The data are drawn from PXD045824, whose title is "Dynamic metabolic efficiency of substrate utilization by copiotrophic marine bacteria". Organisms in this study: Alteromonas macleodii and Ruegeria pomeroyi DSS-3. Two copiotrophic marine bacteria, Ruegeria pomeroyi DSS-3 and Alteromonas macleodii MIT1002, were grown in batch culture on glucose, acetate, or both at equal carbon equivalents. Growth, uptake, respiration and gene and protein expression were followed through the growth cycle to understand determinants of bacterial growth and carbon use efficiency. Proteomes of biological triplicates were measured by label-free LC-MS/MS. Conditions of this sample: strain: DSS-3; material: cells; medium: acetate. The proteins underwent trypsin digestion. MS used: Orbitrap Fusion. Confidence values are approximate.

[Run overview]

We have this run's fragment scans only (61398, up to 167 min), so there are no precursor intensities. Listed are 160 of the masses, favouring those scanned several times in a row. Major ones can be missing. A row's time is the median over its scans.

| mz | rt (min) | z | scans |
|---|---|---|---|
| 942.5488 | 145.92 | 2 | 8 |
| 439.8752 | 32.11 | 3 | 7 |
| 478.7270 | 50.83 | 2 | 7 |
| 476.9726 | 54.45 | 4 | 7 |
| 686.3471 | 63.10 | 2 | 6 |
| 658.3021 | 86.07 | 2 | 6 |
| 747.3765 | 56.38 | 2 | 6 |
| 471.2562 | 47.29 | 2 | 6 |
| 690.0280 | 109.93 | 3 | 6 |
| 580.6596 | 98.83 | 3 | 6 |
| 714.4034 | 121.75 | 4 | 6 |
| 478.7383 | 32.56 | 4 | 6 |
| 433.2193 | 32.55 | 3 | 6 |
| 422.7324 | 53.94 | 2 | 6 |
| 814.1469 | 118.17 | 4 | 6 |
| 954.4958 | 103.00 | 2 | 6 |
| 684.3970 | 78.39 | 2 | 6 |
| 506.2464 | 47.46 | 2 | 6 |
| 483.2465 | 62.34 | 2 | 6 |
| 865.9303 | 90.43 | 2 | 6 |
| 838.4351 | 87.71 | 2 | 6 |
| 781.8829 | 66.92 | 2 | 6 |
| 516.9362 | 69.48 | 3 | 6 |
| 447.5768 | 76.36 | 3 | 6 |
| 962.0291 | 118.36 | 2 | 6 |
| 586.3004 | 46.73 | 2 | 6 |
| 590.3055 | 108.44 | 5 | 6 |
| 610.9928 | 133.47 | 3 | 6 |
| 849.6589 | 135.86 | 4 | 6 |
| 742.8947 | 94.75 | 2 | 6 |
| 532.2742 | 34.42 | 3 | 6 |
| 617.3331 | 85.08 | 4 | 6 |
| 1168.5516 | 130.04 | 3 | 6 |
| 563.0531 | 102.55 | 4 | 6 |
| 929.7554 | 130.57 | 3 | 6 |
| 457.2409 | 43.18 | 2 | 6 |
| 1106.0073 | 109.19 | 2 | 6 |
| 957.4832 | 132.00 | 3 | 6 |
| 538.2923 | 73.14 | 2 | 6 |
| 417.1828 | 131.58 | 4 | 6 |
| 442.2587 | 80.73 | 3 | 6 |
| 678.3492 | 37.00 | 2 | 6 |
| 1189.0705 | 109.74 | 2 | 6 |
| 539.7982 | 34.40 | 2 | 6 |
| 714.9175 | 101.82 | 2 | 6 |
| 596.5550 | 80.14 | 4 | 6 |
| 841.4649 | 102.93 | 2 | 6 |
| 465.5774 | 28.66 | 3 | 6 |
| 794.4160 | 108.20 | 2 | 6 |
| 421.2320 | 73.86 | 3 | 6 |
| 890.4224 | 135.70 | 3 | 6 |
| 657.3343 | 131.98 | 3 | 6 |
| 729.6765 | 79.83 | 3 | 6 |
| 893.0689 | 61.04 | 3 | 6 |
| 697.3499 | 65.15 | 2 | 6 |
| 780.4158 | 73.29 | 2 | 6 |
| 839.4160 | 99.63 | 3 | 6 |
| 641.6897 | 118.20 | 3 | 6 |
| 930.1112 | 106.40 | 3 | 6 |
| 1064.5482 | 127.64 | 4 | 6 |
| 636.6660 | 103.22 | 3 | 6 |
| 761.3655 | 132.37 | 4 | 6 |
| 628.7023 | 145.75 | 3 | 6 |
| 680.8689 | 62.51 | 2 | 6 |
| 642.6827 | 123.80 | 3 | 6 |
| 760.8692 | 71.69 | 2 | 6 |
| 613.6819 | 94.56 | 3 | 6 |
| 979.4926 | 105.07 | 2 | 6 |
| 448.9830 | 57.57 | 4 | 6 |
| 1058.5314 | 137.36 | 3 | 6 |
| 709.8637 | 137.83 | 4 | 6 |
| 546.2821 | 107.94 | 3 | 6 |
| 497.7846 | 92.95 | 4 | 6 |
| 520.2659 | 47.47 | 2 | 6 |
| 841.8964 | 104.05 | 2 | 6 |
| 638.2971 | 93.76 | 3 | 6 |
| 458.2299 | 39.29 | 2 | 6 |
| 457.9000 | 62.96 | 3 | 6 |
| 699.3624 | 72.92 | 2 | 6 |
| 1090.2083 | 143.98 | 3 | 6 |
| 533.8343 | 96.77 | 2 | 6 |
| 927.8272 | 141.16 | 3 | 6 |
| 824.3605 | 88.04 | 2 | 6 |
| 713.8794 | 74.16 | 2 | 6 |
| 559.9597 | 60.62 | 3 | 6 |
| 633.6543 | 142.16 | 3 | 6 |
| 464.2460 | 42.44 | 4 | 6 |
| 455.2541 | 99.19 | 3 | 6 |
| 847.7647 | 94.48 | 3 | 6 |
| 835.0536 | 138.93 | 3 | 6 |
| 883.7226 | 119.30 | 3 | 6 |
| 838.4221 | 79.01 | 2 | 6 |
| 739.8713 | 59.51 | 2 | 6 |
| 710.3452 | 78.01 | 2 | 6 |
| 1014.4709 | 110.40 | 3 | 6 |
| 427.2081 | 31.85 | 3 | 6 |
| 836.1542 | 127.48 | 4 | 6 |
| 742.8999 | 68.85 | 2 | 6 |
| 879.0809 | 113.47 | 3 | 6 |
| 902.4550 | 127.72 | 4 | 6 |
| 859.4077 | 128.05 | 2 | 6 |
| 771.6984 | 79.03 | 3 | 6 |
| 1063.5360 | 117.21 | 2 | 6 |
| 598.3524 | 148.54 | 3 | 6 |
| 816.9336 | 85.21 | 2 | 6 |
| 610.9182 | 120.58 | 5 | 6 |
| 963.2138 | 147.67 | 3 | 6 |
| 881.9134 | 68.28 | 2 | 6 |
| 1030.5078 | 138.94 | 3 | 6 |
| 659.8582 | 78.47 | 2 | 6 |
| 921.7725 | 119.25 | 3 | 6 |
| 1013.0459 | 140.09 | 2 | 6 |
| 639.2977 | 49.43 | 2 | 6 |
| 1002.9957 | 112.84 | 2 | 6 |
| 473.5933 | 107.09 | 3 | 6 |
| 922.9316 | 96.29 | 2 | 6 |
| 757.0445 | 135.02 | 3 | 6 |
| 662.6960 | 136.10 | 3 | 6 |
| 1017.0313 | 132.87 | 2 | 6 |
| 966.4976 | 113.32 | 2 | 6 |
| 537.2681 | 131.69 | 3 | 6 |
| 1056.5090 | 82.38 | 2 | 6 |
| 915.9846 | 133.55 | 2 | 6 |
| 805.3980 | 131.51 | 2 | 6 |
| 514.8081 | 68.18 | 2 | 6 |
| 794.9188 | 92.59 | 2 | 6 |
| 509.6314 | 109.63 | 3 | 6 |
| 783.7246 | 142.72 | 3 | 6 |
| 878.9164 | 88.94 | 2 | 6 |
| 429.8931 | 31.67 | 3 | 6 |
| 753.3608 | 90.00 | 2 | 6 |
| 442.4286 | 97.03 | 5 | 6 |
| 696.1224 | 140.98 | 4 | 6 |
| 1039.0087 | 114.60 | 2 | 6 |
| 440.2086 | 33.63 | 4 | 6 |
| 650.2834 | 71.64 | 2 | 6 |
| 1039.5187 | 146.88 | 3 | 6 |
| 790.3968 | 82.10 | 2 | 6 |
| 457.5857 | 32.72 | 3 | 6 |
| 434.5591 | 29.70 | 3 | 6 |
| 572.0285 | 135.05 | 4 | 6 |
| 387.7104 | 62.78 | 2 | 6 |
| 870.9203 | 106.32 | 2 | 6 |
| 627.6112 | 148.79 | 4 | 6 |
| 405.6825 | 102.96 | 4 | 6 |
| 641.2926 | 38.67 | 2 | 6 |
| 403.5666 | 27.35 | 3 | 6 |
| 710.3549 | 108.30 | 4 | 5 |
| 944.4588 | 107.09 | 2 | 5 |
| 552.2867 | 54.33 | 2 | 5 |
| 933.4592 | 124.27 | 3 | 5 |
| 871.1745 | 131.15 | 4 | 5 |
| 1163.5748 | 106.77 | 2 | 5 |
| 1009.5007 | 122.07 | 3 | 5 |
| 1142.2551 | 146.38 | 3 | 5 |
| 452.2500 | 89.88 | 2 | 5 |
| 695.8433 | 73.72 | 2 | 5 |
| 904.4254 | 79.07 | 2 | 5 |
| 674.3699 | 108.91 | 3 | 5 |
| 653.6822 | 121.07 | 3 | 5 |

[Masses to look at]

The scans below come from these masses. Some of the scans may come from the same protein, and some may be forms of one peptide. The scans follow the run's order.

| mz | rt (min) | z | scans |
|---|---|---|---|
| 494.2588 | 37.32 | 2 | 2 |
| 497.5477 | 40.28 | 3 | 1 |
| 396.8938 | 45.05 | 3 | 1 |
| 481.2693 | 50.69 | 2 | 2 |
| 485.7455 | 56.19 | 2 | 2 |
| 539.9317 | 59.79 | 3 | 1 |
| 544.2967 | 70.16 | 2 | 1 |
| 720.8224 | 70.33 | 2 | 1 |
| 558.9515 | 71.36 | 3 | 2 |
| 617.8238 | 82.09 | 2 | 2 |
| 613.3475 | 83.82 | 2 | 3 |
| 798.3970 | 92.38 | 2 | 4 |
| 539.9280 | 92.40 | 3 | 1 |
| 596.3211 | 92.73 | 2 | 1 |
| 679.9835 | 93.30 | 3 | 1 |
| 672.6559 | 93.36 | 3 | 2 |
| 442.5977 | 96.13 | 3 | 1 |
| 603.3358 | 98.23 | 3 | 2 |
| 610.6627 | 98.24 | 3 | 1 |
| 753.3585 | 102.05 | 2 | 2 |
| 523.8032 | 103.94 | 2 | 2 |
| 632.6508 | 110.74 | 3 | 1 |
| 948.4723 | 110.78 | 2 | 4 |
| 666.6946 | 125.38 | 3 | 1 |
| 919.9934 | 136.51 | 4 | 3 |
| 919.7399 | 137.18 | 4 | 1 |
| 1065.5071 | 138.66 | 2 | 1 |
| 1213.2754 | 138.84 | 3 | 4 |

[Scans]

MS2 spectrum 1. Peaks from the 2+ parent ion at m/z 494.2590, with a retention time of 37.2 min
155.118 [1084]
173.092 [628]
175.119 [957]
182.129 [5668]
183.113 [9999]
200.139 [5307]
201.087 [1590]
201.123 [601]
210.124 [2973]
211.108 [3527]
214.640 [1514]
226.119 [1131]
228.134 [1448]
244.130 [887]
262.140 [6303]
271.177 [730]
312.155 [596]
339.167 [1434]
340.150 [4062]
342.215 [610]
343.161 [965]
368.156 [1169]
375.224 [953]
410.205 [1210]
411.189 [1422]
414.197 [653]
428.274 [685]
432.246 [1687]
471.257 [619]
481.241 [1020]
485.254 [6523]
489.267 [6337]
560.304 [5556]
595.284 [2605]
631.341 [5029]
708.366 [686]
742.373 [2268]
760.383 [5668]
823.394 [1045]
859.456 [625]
What it could be:
  QVEAAGGIDK | very high
Peaks accounted for: precursor-H2O++ = 485.254, y5 = 489.267, y2 = 262.140, y8 = 760.383, y6 = 560.304, a2 = 200.139, y7 = 631.341, b3-NH3 = 340.150, b2-NH3 = 211.108, b2-H2O = 210.124, b7-H2O = 595.284, y8-H2O = 742.373, y4 = 432.246, int EA = 201.087, b2 = 228.134, b3-H2O = 339.167, b4-NH3 = 411.189, b4-H2O = 410.205, b9-H2O = 823.394, b5-H2O = 481.241, int GGID = 343.161, y3 = 375.224, y2-H2O = 244.130, b8-H2O = 708.366, int EA-CO = 173.092, y9 = 859.456, y5-H2O = 471.257

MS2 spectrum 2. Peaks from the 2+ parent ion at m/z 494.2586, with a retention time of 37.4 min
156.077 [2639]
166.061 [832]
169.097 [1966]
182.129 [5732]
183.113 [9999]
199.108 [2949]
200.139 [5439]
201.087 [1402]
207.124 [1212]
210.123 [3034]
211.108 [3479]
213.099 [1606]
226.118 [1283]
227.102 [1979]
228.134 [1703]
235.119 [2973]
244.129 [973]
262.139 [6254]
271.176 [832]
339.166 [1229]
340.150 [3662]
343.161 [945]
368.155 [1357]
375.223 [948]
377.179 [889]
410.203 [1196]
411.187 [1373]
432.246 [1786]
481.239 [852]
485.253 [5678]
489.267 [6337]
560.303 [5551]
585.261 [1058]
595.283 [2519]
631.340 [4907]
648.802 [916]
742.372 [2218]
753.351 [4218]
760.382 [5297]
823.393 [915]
Same precursor as scan 1 and at about the same time. Recurring here: that scan's b2, y2, y3, y4, y5, y6, y7 and y8.
What it could be:
  QVEAAGGIDK | very high
Peaks accounted for: y5 = 489.267, y2 = 262.139, precursor-H2O++ = 485.253, y6 = 560.303, a2 = 200.139, y8 = 760.382, y7 = 631.340, b3-NH3 = 340.150, b2-NH3 = 211.108, b2-H2O = 210.123, b7-H2O = 595.283, y8-H2O = 742.372, y4 = 432.246, b2 = 228.134, int EA = 201.087, b4-NH3 = 411.187, b3-H2O = 339.166, b4-H2O = 410.203, y2-H2O = 244.129, y3 = 375.223, int GGID = 343.161, b9-H2O = 823.393, b5-H2O = 481.239

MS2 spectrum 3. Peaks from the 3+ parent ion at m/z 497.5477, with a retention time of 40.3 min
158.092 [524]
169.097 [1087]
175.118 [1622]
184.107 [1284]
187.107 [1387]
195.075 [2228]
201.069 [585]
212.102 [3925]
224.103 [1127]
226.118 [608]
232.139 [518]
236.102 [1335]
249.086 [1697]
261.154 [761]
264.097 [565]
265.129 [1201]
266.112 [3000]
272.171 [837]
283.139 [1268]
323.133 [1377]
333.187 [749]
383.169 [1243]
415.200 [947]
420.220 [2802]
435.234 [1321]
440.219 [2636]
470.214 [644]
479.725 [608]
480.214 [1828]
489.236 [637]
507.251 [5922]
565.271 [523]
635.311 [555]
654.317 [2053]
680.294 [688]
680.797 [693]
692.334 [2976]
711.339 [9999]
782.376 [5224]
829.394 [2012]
What it could be:
  MDDTAQHGAEPYR | very high
Peaks accounted for: y6 = 692.334, y7 = 829.394, y1 = 175.118, y3 = 435.234, y7++ = 415.200, y12++ isotope = 680.797, y12++ = 680.294, y5 = 635.311, y1-NH3 = 158.092, y10++ = 565.271

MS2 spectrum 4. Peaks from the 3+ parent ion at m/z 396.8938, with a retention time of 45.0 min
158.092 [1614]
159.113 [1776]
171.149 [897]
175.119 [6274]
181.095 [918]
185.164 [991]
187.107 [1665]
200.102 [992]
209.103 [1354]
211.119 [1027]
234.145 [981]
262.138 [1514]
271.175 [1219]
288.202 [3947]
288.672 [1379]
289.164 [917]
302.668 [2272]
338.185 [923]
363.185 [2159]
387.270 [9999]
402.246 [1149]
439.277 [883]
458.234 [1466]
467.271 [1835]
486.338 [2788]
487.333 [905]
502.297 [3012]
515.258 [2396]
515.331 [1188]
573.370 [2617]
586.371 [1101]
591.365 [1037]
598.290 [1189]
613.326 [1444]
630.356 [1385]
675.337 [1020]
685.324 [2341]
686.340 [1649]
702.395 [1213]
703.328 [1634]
What it could be:
  ARTEGTSVVLR | very high
Peaks accounted for: y3 = 387.270, y1 = 175.119, y2 = 288.202, y4 = 486.338, y5 = 573.370, b5 = 515.258, b7-H2O = 685.324, int SV-CO = 159.113, int SV = 187.107, y1-NH3 = 158.092, b4 = 458.234, y2-NH3 = 271.175, b6-H2O = 598.290, b2-NH3 = 211.119

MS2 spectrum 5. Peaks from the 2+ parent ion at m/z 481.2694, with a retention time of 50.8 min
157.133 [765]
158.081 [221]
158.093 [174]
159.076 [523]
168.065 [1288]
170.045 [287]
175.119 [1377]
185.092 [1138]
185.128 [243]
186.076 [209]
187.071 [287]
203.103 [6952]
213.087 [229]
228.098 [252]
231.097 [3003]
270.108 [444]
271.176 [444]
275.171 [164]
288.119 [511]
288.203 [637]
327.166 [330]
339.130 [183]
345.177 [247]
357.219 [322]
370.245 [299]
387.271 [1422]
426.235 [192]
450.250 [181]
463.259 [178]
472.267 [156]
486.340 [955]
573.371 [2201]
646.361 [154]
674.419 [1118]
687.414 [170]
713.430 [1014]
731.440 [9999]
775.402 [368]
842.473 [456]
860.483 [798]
Relative to scan 4, this peptide measures about 227.14 Da lighter. Recurring here: scan 4's y1, y2, y3, y4 and y5. Shifted by that mass: that scan's b4 to 231.097 (b2 here), b5 to 288.119 (b3 here).
What it could be:
  TEGTSVVLR | very high
Peaks accounted for: y7 = 731.440, a2 = 203.103, b2 = 231.097, y5 = 573.371, y3 = 387.271, y1 = 175.119, y6 = 674.419, y7-H2O = 713.430, y4 = 486.340, y8 = 860.483, y2 = 288.203, int GT = 159.076, b3 = 288.119, y8-H2O = 842.473, y2-NH3 = 271.176, b3-H2O = 270.108, y7-H2O++ = 357.219, y3-NH3 = 370.245, int EG = 187.071, int GTSV = 345.177, b2-H2O = 213.087, y1-NH3 = 158.093, precursor-H2O++ = 472.267

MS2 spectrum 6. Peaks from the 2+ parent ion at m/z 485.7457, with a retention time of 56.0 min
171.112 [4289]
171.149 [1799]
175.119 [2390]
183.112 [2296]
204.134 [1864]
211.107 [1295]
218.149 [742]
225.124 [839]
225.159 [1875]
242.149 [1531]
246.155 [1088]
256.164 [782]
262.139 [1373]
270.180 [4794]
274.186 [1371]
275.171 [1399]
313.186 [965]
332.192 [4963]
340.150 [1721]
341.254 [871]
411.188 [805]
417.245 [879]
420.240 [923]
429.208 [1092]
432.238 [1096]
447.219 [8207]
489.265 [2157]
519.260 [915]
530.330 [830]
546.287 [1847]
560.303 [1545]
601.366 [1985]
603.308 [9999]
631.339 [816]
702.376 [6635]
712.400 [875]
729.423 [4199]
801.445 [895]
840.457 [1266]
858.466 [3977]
Relative to scan 2, the neutral mass is about 17.03 Da lighter. Recurring here: scan 2's y2, y5, y6 and y7. Shifted by that mass: that scan's b2 to 211.107.
What it could be:
  [Gln->pyro-Glu]-QVEAAGGIDK | high
Peaks accounted for: a2 = 183.112, y5 = 489.265, b3 = 340.150, y6 = 560.303, y2 = 262.139, b2 = 211.107, y7 = 631.339, b4 = 411.188

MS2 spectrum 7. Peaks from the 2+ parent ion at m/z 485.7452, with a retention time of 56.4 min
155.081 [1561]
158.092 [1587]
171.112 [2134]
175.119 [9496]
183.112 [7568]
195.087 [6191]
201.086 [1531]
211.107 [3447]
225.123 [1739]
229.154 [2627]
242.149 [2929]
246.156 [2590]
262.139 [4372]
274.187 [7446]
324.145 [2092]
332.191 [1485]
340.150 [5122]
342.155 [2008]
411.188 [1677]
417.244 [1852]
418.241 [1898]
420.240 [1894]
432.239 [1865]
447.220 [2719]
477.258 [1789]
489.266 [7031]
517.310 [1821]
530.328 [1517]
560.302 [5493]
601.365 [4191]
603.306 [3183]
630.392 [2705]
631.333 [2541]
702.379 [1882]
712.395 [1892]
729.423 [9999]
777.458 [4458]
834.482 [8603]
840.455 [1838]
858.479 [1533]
The same precursor as scan 6 and at about the same time. Shared peaks include scan 6's b2, b3, b4, y2, y5, y6 and y7.
What it could be:
  [Gln->pyro-Glu]-QVEAAGGIDK | very high
Peaks accounted for: a2 = 183.112, y5 = 489.266, y6 = 560.302, b3 = 340.150, y2 = 262.139, b2 = 211.107, y7 = 631.333, y4 = 432.239, b4 = 411.188
Probable second peptide in the scan: HGFLVTAAR/2 at m/z 486.27, with y1 = 175.119, b2 = 195.087, y2 = 246.156, b3 = 342.155, y4 = 418.241, y5 = 517.310, y6 = 630.392, y7 = 777.458, y8 = 834.482

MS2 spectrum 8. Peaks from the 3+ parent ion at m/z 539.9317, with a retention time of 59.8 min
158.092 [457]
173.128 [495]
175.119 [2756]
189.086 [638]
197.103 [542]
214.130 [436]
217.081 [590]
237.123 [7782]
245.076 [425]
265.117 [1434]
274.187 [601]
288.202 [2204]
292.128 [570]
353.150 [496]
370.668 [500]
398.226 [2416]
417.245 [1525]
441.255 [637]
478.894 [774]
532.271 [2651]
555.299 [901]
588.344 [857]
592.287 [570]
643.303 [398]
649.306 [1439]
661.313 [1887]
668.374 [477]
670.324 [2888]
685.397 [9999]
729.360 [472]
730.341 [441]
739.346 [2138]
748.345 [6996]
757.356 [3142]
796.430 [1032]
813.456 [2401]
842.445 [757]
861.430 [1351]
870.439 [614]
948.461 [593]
What it could be:
  GRLNNDSLSEDEIR | very high
Peaks accounted for: y6 = 748.345, b7 = 757.356, b6 = 670.324, y1 = 175.119, y4 = 532.271, y2 = 288.202, b7-H2O = 739.346, y5 = 661.313, y3 = 417.245, y7 = 861.430, b5 = 555.299, a8 = 842.445, int SE-CO = 189.086, b4 = 441.255, b8 = 870.439, y8 = 948.461, int SE = 217.081, b2-NH3 = 197.103, b7-NH3++ = 370.668, a7 = 729.360, y1-NH3 = 158.092, y6-H2O = 730.341, b2 = 214.130, int ED = 245.076, y5-H2O = 643.303

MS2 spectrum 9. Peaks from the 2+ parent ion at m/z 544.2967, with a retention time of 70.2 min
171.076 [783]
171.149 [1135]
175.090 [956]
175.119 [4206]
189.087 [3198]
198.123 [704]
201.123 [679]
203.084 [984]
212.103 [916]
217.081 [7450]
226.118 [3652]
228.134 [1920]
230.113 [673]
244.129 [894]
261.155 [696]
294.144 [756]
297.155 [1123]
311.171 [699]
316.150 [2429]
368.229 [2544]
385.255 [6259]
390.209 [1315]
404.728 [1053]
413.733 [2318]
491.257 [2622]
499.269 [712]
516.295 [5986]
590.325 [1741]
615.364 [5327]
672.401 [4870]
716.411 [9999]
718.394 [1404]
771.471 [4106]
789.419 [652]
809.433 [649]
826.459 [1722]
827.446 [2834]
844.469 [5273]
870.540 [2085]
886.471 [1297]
What it could be:
  GSVQTVMPLR | high
Peaks accounted for: y6 = 716.411, y3 = 385.255, y4 = 516.295, y5 = 615.364, y7 = 844.469, y1 = 175.119, b3-H2O = 226.118, y7-NH3 = 827.446, y3-NH3 = 368.229, y7-H2O++ = 413.733, int VQ = 228.134, y7-H2O = 826.459, int QT-H2O = 212.103, b3 = 244.129, y4-NH3 = 499.269, int TV = 201.123, int QT = 230.113
Probable second peptide in the scan: SEVVEGVIVR/2 at m/z 543.81, with b2 = 217.081, b3 = 316.150, y6 = 672.401, y7 = 771.471, y8 = 870.540

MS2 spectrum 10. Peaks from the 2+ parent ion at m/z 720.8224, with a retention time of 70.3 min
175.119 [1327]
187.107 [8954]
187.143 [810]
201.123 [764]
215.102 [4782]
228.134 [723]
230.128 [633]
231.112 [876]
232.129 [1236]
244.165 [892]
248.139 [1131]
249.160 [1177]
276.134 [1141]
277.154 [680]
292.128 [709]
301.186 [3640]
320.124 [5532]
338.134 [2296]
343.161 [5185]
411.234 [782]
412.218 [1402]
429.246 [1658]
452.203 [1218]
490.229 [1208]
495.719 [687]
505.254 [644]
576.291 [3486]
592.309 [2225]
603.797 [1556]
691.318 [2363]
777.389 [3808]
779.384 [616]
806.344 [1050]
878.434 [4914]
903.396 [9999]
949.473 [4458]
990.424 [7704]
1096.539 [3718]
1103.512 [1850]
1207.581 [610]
What it could be:
  SSYLSPDDAAQMR | very high
Peaks accounted for: y8 = 903.396, y9 = 990.424, b3-H2O = 320.124, y5 = 576.291, y6 = 691.318, b3 = 338.134, y10 = 1103.512, y1 = 175.119, y8++ = 452.203, y7 = 806.344, y9++ = 495.719, y4 = 505.254

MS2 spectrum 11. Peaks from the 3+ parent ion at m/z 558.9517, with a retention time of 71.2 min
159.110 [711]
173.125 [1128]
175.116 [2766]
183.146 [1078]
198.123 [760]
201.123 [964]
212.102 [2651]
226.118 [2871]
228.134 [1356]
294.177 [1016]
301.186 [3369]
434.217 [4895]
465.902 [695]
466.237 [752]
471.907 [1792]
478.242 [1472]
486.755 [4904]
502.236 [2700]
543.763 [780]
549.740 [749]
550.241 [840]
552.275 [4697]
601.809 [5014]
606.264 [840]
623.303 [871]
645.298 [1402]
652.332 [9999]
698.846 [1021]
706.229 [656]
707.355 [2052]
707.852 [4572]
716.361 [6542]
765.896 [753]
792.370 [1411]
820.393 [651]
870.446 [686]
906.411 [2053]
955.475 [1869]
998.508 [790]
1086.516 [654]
What it could be:
  GSVQTVMPLRGDGAMR | very high
Peaks accounted for: y12++ = 652.332, y13++ = 716.361, y11++ = 601.809, y9++ = 486.755, y4 = 434.217, y10++ = 552.275, y13-NH3++ = 707.852, b3-H2O = 226.118, y13-H2O++ = 707.355, y9-NH3 = 955.475, y9-NH3++ = 478.242, int VQ = 228.134, int TV = 201.123, y6 = 606.264, y10-NH3++ = 543.763, y14++ = 765.896, y10-NH3 = 1086.516
Probable second peptide in the scan: LPNFSPC[Carbamidomethyl]PGK/2 at m/z 558.78, with y3 = 301.186, y6 = 645.298, y7 = 792.370, y8 = 906.411

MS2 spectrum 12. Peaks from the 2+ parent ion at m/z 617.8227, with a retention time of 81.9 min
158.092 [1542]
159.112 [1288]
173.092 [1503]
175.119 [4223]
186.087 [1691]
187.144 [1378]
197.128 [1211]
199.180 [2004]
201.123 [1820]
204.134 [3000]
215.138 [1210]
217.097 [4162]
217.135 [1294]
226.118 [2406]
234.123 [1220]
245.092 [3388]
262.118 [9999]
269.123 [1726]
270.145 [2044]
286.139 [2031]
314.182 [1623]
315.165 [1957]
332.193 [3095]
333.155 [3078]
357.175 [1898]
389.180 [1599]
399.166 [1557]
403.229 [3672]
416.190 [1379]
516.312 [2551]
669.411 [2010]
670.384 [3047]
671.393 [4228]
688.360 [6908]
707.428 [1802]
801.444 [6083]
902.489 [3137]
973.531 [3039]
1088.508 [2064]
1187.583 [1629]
What it could be:
  FNATLGDLAQGK | very high
Peaks accounted for: b2 = 262.118, y7 = 688.360, y8 = 801.444, y4 = 403.229, b2-NH3 = 245.092, y9 = 902.489, y3 = 332.193, b3 = 333.155, y10 = 973.531, y2 = 204.134, y5 = 516.312, int LGD = 286.139, y3-NH3 = 315.165, int GDLA = 357.175, int NA = 186.087, y3-H2O = 314.182, int NA-CO = 158.092, int AT = 173.092, b4-H2O = 416.190, int TL-CO = 187.144, a2 = 234.123, int TL-H2O = 197.128, int TL = 215.138

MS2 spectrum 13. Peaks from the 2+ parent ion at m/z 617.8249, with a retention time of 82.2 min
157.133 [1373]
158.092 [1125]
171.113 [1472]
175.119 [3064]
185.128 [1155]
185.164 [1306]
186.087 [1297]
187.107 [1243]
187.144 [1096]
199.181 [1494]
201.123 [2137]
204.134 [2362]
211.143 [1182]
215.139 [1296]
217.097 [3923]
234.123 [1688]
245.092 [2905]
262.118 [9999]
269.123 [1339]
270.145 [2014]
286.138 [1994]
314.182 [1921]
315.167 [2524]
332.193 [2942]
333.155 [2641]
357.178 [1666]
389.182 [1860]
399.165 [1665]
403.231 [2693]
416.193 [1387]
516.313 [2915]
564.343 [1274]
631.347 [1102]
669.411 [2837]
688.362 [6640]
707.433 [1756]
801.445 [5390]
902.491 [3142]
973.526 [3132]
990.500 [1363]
The same precursor as scan 12 and at about the same time. The peaks in common include that scan's y2, y3, y4, y5, y7, y8, y9 and y10.
What it could be:
  FNATLGDLAQGK | very high
Peaks accounted for: b2 = 262.118, y7 = 688.362, y8 = 801.445, y9 = 902.491, y10 = 973.526, y3 = 332.193, y5 = 516.313, b2-NH3 = 245.092, y4 = 403.231, b3 = 333.155, y3-NH3 = 315.167, y2 = 204.134, int LGD = 286.138, y3-H2O = 314.182, a2 = 234.123, int GDLA = 357.178, int LG = 171.113, b4-H2O = 416.193, int LA-CO = 157.133, int NA = 186.087, int TL = 215.139, y2-NH3 = 187.107, int LA = 185.128, int NA-CO = 158.092, int TL-CO = 187.144

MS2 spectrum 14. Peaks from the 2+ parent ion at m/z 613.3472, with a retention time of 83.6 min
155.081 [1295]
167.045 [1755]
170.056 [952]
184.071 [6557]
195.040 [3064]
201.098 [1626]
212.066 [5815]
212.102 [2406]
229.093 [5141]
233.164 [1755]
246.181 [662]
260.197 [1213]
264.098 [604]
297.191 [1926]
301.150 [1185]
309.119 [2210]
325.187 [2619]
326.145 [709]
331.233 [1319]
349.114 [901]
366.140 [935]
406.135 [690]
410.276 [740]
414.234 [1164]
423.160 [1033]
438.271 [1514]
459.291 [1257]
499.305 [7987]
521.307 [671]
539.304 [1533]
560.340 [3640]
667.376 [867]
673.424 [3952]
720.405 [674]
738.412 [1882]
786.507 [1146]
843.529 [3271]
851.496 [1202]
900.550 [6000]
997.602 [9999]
What it could be:
  NNPGGLLTQAIK | very high
Peaks accounted for: y10 = 997.602, y10++ = 499.305, y9 = 900.550, b2-NH3 = 212.066, b2 = 229.093, y6 = 673.424, y5 = 560.340, y8 = 843.529, int PGGL = 325.187, int NP = 212.102, b3-NH3 = 309.119, a2 = 201.098, int PGGLL = 438.271, y3 = 331.233, int PG = 155.081, y4 = 459.291, y2 = 260.197, int TQA = 301.150, int LTQA = 414.234, y7 = 786.507, b5-NH3 = 423.160, b4-NH3 = 366.140, b3 = 326.145

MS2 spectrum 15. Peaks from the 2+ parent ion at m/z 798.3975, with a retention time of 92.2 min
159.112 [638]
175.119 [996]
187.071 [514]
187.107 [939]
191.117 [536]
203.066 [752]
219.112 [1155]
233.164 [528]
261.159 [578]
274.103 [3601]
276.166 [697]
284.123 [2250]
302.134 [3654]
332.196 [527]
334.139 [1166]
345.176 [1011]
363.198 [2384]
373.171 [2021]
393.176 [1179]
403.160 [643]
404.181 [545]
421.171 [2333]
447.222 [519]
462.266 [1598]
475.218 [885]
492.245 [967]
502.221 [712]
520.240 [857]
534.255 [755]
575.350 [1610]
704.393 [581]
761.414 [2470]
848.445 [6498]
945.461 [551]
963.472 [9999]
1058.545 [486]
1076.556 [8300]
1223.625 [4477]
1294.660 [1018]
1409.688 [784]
What it could be:
  VSDAFLDSGEIVSTR | very high
Peaks accounted for: y9 = 963.472, y10 = 1076.556, y8 = 848.445, y11 = 1223.625, b3 = 302.134, int SDA = 274.103, y7 = 761.414, y3 = 363.198, int SDAF = 421.171, b3-H2O = 284.123, b4 = 373.171, y5 = 575.350, y4 = 462.266, int DAF = 334.139, int AF = 219.112, y12 = 1294.660, a4 = 345.176, y1 = 175.119, a5 = 492.245, b2 = 187.107, b5 = 520.240, y13 = 1409.688, int SD = 203.066, y2 = 276.166, a2 = 159.112, y6 = 704.393, int FL = 261.159, y9-H2O = 945.461, int AF-CO = 191.117, int FL-CO = 233.164, int AFL = 332.196, int DAFL = 447.222, int DA = 187.071, y10-H2O = 1058.545

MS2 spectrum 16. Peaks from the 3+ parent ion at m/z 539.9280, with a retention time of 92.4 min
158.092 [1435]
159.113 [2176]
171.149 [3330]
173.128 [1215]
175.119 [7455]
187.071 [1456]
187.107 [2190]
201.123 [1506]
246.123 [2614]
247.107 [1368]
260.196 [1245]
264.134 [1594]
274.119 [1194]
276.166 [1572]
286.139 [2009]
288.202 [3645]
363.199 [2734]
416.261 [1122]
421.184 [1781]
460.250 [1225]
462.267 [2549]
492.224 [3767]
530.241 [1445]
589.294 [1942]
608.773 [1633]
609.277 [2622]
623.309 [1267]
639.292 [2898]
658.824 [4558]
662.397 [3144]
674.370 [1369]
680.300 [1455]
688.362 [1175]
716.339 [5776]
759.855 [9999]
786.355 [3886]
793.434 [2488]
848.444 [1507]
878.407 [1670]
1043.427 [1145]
Against scan 15, the neutral mass is about 21.98 Da heavier. Recurring here: scan 15's b2, y1, y2, y3, y4 and y8.
What it could be:
  VSDAFLDSGEIVSTR + a sodium ion in place of a proton (+21.982 Da) (site open) | high
Peaks accounted for: y14++ = 759.855, y1 = 175.119, y13++ = 716.339, y12++ = 658.824, y3 = 363.199, y4 = 462.267, b2 = 187.107, a2 = 159.113, y2 = 276.166, y8 = 848.444, int DA = 187.071, y1-NH3 = 158.092, y11++ = 623.309, b10 = 1043.427

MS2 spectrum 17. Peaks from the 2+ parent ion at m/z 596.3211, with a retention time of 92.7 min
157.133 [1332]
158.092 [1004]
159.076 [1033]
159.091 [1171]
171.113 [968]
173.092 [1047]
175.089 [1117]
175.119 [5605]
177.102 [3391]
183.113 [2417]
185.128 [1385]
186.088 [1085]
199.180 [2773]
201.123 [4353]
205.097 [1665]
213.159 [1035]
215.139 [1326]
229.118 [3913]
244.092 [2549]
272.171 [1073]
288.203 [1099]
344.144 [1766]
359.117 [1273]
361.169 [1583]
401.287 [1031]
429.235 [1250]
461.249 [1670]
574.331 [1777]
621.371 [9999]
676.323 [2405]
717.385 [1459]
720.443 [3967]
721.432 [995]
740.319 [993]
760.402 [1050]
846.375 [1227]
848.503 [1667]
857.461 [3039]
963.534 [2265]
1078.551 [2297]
What it could be:
  LDDQVGYLLR | very high
Peaks accounted for: y5 = 621.371, y1 = 175.119, a2 = 201.123, y6 = 720.443, b2 = 229.118, int DQ = 244.092, y9 = 1078.551, y8 = 963.534, b3 = 344.144, y7 = 848.503, int DDQ = 359.117, y2 = 288.203, y3 = 401.287, y1-NH3 = 158.092

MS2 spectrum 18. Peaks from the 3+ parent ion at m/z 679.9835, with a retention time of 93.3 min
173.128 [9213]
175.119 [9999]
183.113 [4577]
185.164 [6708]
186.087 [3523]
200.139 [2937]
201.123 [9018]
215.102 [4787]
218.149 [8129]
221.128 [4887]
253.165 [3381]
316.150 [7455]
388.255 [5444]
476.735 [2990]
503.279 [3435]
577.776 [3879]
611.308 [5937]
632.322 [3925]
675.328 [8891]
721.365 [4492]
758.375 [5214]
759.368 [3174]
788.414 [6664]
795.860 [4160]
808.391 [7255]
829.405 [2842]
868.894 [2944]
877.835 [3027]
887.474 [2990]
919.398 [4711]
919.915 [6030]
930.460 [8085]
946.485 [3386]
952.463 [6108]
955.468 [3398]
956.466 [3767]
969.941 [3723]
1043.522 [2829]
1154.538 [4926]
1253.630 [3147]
What it could be:
  VTTFNDQTYSNLEDGLAK + a sodium ion in place of a proton (+21.982 Da) (site open) | low
Peaks accounted for: a2 = 173.128, b2 = 201.123, y2 = 218.149, y4 = 388.255, y16++ = 919.398, b2-H2O = 183.113, y6 = 632.322, y17++ = 969.941, y5 = 503.279, y9 = 946.485, y15++ = 868.894, y2-H2O = 200.139

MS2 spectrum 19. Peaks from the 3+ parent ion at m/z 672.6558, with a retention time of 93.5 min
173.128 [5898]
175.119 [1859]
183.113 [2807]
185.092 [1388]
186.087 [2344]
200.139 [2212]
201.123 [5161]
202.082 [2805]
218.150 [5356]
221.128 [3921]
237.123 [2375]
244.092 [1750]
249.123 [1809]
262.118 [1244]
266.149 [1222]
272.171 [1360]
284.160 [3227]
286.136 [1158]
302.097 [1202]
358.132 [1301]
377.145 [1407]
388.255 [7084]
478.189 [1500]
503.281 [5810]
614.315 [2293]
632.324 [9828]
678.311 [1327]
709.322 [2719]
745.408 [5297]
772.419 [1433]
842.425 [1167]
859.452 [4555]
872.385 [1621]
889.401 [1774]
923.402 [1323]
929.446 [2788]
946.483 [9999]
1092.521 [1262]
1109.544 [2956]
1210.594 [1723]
What it could be:
  VTTFNDQTYSNLEDGLAK | very high
Peaks accounted for: y9 = 946.483, y6 = 632.324, y4 = 388.255, a2 = 173.128, y5 = 503.281, y2 = 218.150, y7 = 745.408, b2 = 201.123, y8 = 859.452, int TF-CO = 221.128, b3-H2O = 284.160, y10 = 1109.544, b2-H2O = 183.113, int SN = 202.082, y6-H2O = 614.315, y2-H2O = 200.139, int TF = 249.123, b8-H2O = 889.401, int DQ = 244.092, y11 = 1210.594, int TFND = 478.189, int FND = 377.145, b6 = 678.311, y10-NH3 = 1092.521, int FN = 262.118, int EDG = 302.097, y8-NH3 = 842.425

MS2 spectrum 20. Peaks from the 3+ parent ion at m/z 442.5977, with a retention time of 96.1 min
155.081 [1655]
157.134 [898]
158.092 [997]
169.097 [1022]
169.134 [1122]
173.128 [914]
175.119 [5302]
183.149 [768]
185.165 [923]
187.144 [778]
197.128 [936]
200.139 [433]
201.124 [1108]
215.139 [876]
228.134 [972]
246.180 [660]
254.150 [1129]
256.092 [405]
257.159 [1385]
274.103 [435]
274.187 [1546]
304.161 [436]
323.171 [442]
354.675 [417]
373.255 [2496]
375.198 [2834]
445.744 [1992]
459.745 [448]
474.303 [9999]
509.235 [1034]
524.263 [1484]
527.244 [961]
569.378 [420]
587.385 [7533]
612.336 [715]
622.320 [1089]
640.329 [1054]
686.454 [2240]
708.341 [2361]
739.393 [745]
What it could be:
  GPVGSEIVITVVR | very high
Peaks accounted for: y4 = 474.303, y5 = 587.385, y1 = 175.119, y3 = 373.255, y6 = 686.454, b2 = 155.081, y2 = 274.187, y2-NH3 = 257.159, b3 = 254.150, int PV-CO = 169.134, int TV = 201.124, b7-H2O = 622.320, b7 = 640.329, b6-H2O = 509.235, y1-NH3 = 158.092, b6 = 527.244, int PV = 197.128, int TV-CO = 173.128, int IT = 215.139, int IT-CO = 187.144, b8 = 739.393, a7 = 612.336, int GSE = 274.103, y5-H2O = 569.378, int GSE-H2O = 256.092

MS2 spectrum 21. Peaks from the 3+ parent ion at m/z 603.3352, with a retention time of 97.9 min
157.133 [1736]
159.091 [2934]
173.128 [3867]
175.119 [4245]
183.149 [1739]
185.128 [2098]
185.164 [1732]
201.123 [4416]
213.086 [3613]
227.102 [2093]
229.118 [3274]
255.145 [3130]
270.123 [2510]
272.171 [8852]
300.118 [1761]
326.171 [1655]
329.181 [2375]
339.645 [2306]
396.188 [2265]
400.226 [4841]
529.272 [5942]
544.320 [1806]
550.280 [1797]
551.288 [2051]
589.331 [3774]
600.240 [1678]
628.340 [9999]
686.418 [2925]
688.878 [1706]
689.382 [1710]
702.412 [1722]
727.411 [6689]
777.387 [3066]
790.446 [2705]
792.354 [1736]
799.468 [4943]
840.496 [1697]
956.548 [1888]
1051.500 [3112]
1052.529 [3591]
What it could be:
  SIQALGVSPDIVVEQPR | very high
Peaks accounted for: y5 = 628.340, y2 = 272.171, y6 = 727.411, y4 = 529.272, b2 = 201.123, y1 = 175.119, a2 = 173.128, int PD = 213.086, int DI = 229.118, y2-NH3 = 255.145, b3 = 329.181, int AL = 185.128, int SPD = 300.118, int AL-CO = 157.133, y7 = 840.496, int PDI = 326.171

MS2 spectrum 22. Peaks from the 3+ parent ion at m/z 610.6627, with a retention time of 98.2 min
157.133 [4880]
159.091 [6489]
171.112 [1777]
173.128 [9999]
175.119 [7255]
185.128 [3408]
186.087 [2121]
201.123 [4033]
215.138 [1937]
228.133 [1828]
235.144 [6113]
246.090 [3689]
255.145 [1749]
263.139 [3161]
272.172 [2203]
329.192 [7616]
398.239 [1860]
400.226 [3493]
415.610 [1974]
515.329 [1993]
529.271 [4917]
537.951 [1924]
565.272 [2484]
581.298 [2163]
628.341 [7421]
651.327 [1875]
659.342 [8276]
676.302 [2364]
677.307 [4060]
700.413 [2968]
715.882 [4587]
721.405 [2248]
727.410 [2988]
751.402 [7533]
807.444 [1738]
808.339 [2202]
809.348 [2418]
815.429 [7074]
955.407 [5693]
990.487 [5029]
Compared with scan 21, the neutral mass is about 21.98 Da heavier. Recurring here: that scan's b2, y1, y2, y4, y5 and y6.
What it could be:
  SIQALGVSPDIVVEQPR + a sodium ion in place of a proton (+21.982 Da) (site open) | high
Peaks accounted for: a2 = 173.128, y12++ = 659.342, y14++ = 751.402, y5 = 628.341, y1 = 175.119, y15++ = 815.429, b10 = 990.487, y4 = 529.271, int AL-CO = 157.133, y13++ = 715.882, b2 = 201.123, int AL = 185.128, y6 = 727.410, y2 = 272.172, y10++ = 581.298, int LG = 171.112, y2-NH3 = 255.145

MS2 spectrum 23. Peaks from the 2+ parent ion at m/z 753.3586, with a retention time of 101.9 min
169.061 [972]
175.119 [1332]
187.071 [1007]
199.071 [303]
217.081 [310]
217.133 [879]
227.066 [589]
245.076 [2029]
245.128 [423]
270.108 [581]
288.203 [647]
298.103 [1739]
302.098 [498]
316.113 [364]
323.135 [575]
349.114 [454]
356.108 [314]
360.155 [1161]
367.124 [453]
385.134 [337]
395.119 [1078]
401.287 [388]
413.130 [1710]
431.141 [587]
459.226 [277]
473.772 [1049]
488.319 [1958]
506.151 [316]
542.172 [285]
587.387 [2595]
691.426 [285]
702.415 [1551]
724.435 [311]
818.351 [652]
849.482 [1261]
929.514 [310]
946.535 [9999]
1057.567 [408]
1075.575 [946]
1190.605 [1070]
What it could be:
  EGEDEPFDVSIIR | very high
Peaks accounted for: y8 = 946.535, y5 = 587.387, int ED = 245.076, y4 = 488.319, b3-H2O = 298.103, b4-H2O = 413.130, y6 = 702.415, y1 = 175.119, y7 = 849.482, int PFD = 360.155, y10 = 1190.605, y8++ = 473.772, b2 = 187.071, b2-H2O = 169.061, y9 = 1075.575, int PF-CO = 217.133, y2 = 288.203, int ED-H2O = 227.066, b4 = 431.141, int GED = 302.098, int PF = 245.128, y9-H2O = 1057.567, y3 = 401.287, b3 = 316.113, y8-NH3 = 929.514, int ED-CO = 217.081, b5-H2O = 542.172, int PFDV = 459.226

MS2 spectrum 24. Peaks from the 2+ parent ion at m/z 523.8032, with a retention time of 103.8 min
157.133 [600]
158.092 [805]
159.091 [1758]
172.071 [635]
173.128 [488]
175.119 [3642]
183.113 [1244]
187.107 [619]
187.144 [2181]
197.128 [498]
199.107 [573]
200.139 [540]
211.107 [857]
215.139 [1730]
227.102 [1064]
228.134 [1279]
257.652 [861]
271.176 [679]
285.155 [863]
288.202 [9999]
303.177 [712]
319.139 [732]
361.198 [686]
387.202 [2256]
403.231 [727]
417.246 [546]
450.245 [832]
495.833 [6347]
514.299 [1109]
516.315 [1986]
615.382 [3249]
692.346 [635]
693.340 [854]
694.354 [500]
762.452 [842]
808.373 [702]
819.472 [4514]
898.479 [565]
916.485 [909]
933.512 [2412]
What it could be:
  INGFVLDLR | very high
Peaks accounted for: y2 = 288.202, y7 = 819.472, y1 = 175.119, y5 = 615.382, y8 = 933.512, y4 = 516.315, b2 = 228.134, y8-NH3 = 916.485, b3 = 285.155, b2-NH3 = 211.107, y6 = 762.452, y1-NH3 = 158.092, int NGF = 319.139, y3 = 403.231, y2-NH3 = 271.176, int NG = 172.071, int GFVL = 417.246, a2 = 200.139

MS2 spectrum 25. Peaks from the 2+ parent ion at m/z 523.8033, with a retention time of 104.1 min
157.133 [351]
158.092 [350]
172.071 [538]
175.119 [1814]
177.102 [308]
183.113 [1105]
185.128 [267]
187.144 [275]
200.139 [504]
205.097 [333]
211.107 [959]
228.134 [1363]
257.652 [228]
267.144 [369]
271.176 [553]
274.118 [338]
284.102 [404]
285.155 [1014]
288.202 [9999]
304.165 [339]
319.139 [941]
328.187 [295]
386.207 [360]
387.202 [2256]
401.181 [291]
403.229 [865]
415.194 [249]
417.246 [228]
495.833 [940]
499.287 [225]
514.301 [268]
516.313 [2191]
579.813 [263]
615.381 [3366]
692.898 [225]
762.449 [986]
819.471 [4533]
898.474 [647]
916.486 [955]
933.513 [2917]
The same precursor as scan 24 and at about the same time. The peaks in common include scan 24's y1, y2, y3, y4, y5, y6, y7 and y8.
What it could be:
  INGFVLDLR | very high
Peaks accounted for: y2 = 288.202, y7 = 819.471, y5 = 615.381, y8 = 933.513, y4 = 516.313, y1 = 175.119, b2 = 228.134, b3 = 285.155, y6 = 762.449, b2-NH3 = 211.107, y8-NH3 = 916.486, int NGF = 319.139, y3 = 403.229, y2-NH3 = 271.176, int NG = 172.071, a2 = 200.139, b3-H2O = 267.144, y1-NH3 = 158.092, int GFV = 304.165, int GF = 205.097, int GF-CO = 177.102, int VLD = 328.187, b4-NH3 = 415.194, int GFVL = 417.246, y4-NH3 = 499.287

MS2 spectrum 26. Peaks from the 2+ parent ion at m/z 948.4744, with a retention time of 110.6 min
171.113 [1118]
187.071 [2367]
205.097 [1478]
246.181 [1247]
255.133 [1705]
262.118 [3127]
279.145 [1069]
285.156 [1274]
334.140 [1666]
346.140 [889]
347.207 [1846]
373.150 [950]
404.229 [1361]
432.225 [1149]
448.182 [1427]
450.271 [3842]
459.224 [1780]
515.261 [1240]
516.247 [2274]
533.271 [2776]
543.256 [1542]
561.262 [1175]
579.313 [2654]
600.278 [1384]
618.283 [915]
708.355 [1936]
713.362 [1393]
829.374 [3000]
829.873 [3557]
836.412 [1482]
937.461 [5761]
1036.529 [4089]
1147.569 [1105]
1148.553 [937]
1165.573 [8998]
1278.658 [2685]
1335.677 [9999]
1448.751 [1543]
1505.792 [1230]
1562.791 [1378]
What it could be:
  GEFGGLGIEVTQEEGFVK | very high
Peaks accounted for: y12 = 1335.677, y10 = 1165.573, y8 = 937.461, y9 = 1036.529, y4 = 450.271, int FGG = 262.118, a6 = 533.271, y11 = 1278.658, y5 = 579.313, b2 = 187.071, y6 = 708.355, b3 = 334.140, y13 = 1448.751, b6-H2O = 543.256, y7 = 836.412, int FG = 205.097, b5 = 448.182, b8-H2O = 713.362, b7-H2O = 600.278, y15 = 1562.791, int GGLG = 285.156, y2 = 246.181, y14 = 1505.792, b6 = 561.262, int GL = 171.113, y10-H2O = 1147.569, b4-H2O = 373.150, y10-NH3 = 1148.553, b7 = 618.283

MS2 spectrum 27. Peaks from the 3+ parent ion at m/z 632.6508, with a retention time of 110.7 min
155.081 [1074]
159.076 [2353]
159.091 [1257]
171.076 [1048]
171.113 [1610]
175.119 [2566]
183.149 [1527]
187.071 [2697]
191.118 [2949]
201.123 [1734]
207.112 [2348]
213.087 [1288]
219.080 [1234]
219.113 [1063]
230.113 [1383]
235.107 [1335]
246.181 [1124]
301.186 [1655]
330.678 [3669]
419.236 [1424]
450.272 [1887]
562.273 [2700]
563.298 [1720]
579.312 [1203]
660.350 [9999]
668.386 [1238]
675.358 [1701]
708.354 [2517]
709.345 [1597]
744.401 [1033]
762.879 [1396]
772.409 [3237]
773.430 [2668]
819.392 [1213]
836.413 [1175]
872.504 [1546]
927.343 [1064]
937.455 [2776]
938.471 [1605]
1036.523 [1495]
Same neutral mass as scan 26, at another charge and at about the same time. Recurring here: scan 26's b2, y2, y4, y5, y6, y7, y8 and y9.
What it could be:
  GEFGGLGIEVTQEEGFVK | high
Peaks accounted for: y8 = 937.455, b2 = 187.071, y6 = 708.354, a2 = 159.076, y4 = 450.272, y9 = 1036.523, y7-NH3 = 819.392, y5 = 579.312, y7 = 836.413, y2 = 246.181

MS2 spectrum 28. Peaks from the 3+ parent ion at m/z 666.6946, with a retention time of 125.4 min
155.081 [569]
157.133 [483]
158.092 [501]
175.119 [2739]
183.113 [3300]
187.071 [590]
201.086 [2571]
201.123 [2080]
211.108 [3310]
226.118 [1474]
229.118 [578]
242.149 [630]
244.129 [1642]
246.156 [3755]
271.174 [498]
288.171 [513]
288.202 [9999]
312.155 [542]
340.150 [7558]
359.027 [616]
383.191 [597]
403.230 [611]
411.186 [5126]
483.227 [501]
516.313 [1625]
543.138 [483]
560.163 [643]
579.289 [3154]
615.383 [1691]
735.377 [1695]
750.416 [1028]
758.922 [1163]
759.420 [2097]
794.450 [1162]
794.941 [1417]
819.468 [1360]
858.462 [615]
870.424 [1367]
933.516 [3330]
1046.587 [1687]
Against scan 6, the neutral mass is about 1027.59 Da heavier. The peaks in common include scan 6's b2, b3 and b4.
What it could be:
  [Gln->pyro-Glu]-QVEAAGGIDKINGFVLDLR | very high
Peaks accounted for: y2 = 288.202, b3 = 340.150, b4 = 411.186, y8 = 933.516, b2 = 211.108, a2 = 183.113, y1 = 175.119, int EA = 201.086, y14++ isotope = 759.420, int VE-CO = 201.123, y5 = 615.383, y9 = 1046.587, int DK = 244.129, y4 = 516.313, y7 = 819.468, y14++ = 758.922, y15++ = 794.450, y14-NH3++ = 750.416, y3 = 403.230, a4 = 383.191, int VE = 229.118, a3 = 312.155, y1-NH3 = 158.092, y2-NH3 = 271.174

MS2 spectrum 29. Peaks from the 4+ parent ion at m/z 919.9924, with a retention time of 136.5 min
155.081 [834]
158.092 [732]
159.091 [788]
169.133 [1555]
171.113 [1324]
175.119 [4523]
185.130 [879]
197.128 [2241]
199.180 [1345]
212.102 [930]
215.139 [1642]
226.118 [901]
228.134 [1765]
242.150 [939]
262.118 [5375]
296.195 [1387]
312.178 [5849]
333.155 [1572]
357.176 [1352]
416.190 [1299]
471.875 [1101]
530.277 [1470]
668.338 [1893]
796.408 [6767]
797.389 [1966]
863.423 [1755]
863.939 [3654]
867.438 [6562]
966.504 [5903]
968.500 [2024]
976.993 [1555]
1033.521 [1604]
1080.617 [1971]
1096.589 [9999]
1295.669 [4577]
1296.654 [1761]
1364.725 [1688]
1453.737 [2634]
What it could be:
  FNATLGDLAQGKPVVVLINGGSASASEIVAGALQDHR isolated at M+1 | high
Peaks accounted for: y7 = 796.408, y8 = 867.438, y9 = 966.504, y2 = 312.178, b2 = 262.118, y12 = 1295.669, y1 = 175.119, y14 = 1453.737, int PV = 197.128, y16-H2O++ = 797.389, y5 = 668.338, int IN = 228.134, b13-NH3 = 1296.654, y18++ = 863.423, int TL = 215.139, y21++ = 1033.521, b3 = 333.155, int PV-CO = 169.133, y20++ = 976.993, int PVV = 296.195, int LQD = 357.176, int LG = 171.113, b4-H2O = 416.190, int LQ = 242.150, int LA = 185.130, y1-NH3 = 158.092

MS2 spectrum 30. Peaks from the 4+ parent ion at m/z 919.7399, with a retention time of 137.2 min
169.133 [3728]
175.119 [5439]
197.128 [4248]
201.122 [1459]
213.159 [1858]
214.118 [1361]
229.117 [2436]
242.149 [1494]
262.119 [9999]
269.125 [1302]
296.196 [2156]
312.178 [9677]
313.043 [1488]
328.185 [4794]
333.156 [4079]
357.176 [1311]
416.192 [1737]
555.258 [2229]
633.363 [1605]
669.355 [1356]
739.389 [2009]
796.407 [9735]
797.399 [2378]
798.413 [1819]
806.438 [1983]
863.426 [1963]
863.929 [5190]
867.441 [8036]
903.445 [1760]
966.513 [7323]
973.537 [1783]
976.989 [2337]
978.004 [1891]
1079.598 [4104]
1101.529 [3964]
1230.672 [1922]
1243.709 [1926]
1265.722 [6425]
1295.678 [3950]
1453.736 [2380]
What it could be:
  FNATLGDLAQGKPVVVLINGGSASASEIVAGALQDHR | high
Peaks accounted for: b2 = 262.119, y7 = 796.407, y2 = 312.178, y8 = 867.441, y9 = 966.513, y1 = 175.119, int PV = 197.128, y10 = 1079.598, b3 = 333.156, y12 = 1295.678, int PV-CO = 169.133, int DL = 229.117, y14 = 1453.736, y16-H2O++ = 797.399, y20++ = 976.989, y4 = 555.258, int PVV = 296.196, y6 = 739.389, y18++ = 863.426, y25++ = 1230.672, int VL = 213.159, b9 = 903.445, b4-H2O = 416.192, int LQ = 242.149, int DL-CO = 201.122, int LQD = 357.176, y4-H2O++ = 269.125

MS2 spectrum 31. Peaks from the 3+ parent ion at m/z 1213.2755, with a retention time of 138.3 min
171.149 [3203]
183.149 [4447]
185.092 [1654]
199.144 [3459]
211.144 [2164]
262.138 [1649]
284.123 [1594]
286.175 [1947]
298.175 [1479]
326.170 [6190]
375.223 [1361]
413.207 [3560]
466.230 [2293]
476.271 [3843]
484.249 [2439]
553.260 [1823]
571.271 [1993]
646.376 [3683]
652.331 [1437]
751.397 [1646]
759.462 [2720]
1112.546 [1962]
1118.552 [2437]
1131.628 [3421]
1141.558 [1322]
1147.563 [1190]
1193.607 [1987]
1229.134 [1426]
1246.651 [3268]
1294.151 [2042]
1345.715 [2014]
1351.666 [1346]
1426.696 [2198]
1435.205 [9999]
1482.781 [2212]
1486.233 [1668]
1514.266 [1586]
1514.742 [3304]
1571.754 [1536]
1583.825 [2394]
What it could be:
  VVSPIDGTPADEAGIEAGDFITHVDGESVLGLTLDK | high
Peaks accounted for: y28++ = 1435.205, int PID = 326.170, int PI-CO = 183.149, y4 = 476.271, y6 = 646.376, b2 = 199.144, y11 = 1131.628, y12 = 1246.651, a2 = 171.149, y7 = 759.462, y15 = 1583.825, y14 = 1482.781, y28-NH3++ = 1426.696, int PI = 211.144, y13 = 1345.715, y23++ = 1193.607, b3 = 286.175, int SP = 185.092, y2 = 262.138, b8-H2O = 751.397, int PAD = 284.123, y31++ = 1571.754, int SPI = 298.175, y24++ = 1229.134, y3 = 375.223

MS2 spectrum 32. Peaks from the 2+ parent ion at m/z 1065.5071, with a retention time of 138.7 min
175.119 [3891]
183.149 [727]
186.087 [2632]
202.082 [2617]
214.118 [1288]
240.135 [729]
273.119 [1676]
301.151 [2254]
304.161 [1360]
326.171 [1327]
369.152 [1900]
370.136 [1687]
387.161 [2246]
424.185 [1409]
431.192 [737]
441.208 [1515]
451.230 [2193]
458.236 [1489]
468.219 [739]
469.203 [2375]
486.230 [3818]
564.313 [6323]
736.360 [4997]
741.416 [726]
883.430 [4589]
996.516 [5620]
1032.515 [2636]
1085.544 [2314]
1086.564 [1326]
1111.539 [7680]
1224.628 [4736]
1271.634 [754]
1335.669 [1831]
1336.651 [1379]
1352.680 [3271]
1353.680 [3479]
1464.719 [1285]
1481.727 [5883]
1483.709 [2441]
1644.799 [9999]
What it could be:
  ANSNVYEQLDLFGDIFER | very high
Peaks accounted for: y13 = 1644.799, y9 = 1111.539, y4 = 564.313, y12 = 1481.727, y8 = 996.516, y6 = 736.360, y10 = 1224.628, y7 = 883.430, y1 = 175.119, b5 = 486.230, y11 isotope = 1353.680, y11 = 1352.680, b2 = 186.087, int NS = 202.082, b5-NH3 = 469.203, int SNV = 301.151, b4 = 387.161, y3 = 451.230, b4-H2O = 369.152, b4-NH3 = 370.136, b3 = 273.119, a5 = 458.236, y2 = 304.161, int NV = 214.118, b5-H2O = 468.219

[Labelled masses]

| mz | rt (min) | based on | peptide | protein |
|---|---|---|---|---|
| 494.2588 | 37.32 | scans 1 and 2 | QVEAAGGIDK | Carboxyl-terminal protease family protein (Q5LLV9) |
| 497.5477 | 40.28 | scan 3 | MDDTAQHGAEPYR | Transcriptional regulator, MarR family (Q5LV81) |
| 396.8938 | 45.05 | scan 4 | ARTEGTSVVLR | Carboxyl-terminal protease family protein (Q5LLV9) |
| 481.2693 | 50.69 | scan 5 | TEGTSVVLR | Carboxyl-terminal protease family protein (Q5LLV9) |
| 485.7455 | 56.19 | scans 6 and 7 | [Gln->pyro-Glu]-QVEAAGGIDK | Carboxyl-terminal protease family protein (Q5LLV9) |
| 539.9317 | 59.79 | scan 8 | GRLNNDSLSEDEIR | Carboxyl-terminal protease family protein (Q5LLV9) |
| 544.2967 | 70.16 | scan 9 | GSVQTVMPLR | Carboxyl-terminal protease family protein (Q5LLV9) |
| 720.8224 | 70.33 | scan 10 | SSYLSPDDAAQMR | Carboxyl-terminal protease family protein (Q5LLV9) |
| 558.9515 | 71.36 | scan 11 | GSVQTVMPLRGDGAMR | Carboxyl-terminal protease family protein (Q5LLV9) |
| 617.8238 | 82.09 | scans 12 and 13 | FNATLGDLAQGK | Carboxyl-terminal protease family protein (Q5LLV9) |
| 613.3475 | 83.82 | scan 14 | NNPGGLLTQAIK | Carboxyl-terminal protease family protein (Q5LLV9) |
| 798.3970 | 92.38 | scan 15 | VSDAFLDSGEIVSTR | Carboxyl-terminal protease family protein (Q5LLV9) |
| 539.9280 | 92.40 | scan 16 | VSDAFLDSGEIVSTR, carrying a sodium ion in place of a proton (+21.982 Da) at an undetermined site | Carboxyl-terminal protease family protein (Q5LLV9) |
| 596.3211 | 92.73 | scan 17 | LDDQVGYLLR | Transcriptional regulator, MarR family (Q5LV81) |
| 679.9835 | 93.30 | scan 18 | VTTFNDQTYSNLEDGLAK plus a sodium ion in place of a proton (+21.982 Da), site not determined (only a guess) | Carboxyl-terminal protease family protein (Q5LLV9), if the peptide is right |
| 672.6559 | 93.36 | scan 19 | VTTFNDQTYSNLEDGLAK | Carboxyl-terminal protease family protein (Q5LLV9) |
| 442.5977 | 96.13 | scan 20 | GPVGSEIVITVVR | Carboxyl-terminal protease family protein (Q5LLV9) |
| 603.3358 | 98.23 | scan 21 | SIQALGVSPDIVVEQPR | Carboxyl-terminal protease family protein (Q5LLV9) |
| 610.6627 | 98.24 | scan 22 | SIQALGVSPDIVVEQPR + a sodium ion in place of a proton (+21.982 Da) (site open) | Carboxyl-terminal protease family protein (Q5LLV9) |
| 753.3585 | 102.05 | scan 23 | EGEDEPFDVSIIR | Carboxyl-terminal protease family protein (Q5LLV9) |
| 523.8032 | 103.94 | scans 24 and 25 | INGFVLDLR | Carboxyl-terminal protease family protein (Q5LLV9) |
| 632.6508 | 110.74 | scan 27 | GEFGGLGIEVTQEEGFVK | Carboxyl-terminal protease family protein (Q5LLV9) |
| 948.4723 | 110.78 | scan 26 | GEFGGLGIEVTQEEGFVK | Carboxyl-terminal protease family protein (Q5LLV9) |
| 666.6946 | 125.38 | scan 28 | [Gln->pyro-Glu]-QVEAAGGIDKINGFVLDLR | Carboxyl-terminal protease family protein (Q5LLV9) |
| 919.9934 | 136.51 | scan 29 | FNATLGDLAQGKPVVVLINGGSASASEIVAGALQDHR isolated at M+1 | Carboxyl-terminal protease family protein (Q5LLV9) |
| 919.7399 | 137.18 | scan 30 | FNATLGDLAQGKPVVVLINGGSASASEIVAGALQDHR | Carboxyl-terminal protease family protein (Q5LLV9) |
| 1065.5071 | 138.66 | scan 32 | ANSNVYEQLDLFGDIFER | Carboxyl-terminal protease family protein (Q5LLV9) |
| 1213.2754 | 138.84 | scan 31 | VVSPIDGTPADEAGIEAGDFITHVDGESVLGLTLDK | Carboxyl-terminal protease family protein (Q5LLV9) |

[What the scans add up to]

- Scans 1, 2, 4, 5, 6, 7, 8, 9, 10, 11, 12, 13, 14, 15, 16, 19, 20, 21, 22, 23, 24, 25, 26, 27, 28, 29, 30, 31 and 32: 20 peptides of Carboxyl-terminal protease family protein (SPO3812, Q5LLV9). These scans cover residues 33-50, 80-92, 97-150, 157-182, 192-266, 276-312, 325-340, 353-369 and 391-404 of its 443 residues. Scan 18 may belong here too.
- Scans 3 and 17: 2 peptides of Transcriptional regulator, MarR family (SPO0821, Q5LV81). These scans cover residues 1-23 of its 145 residues.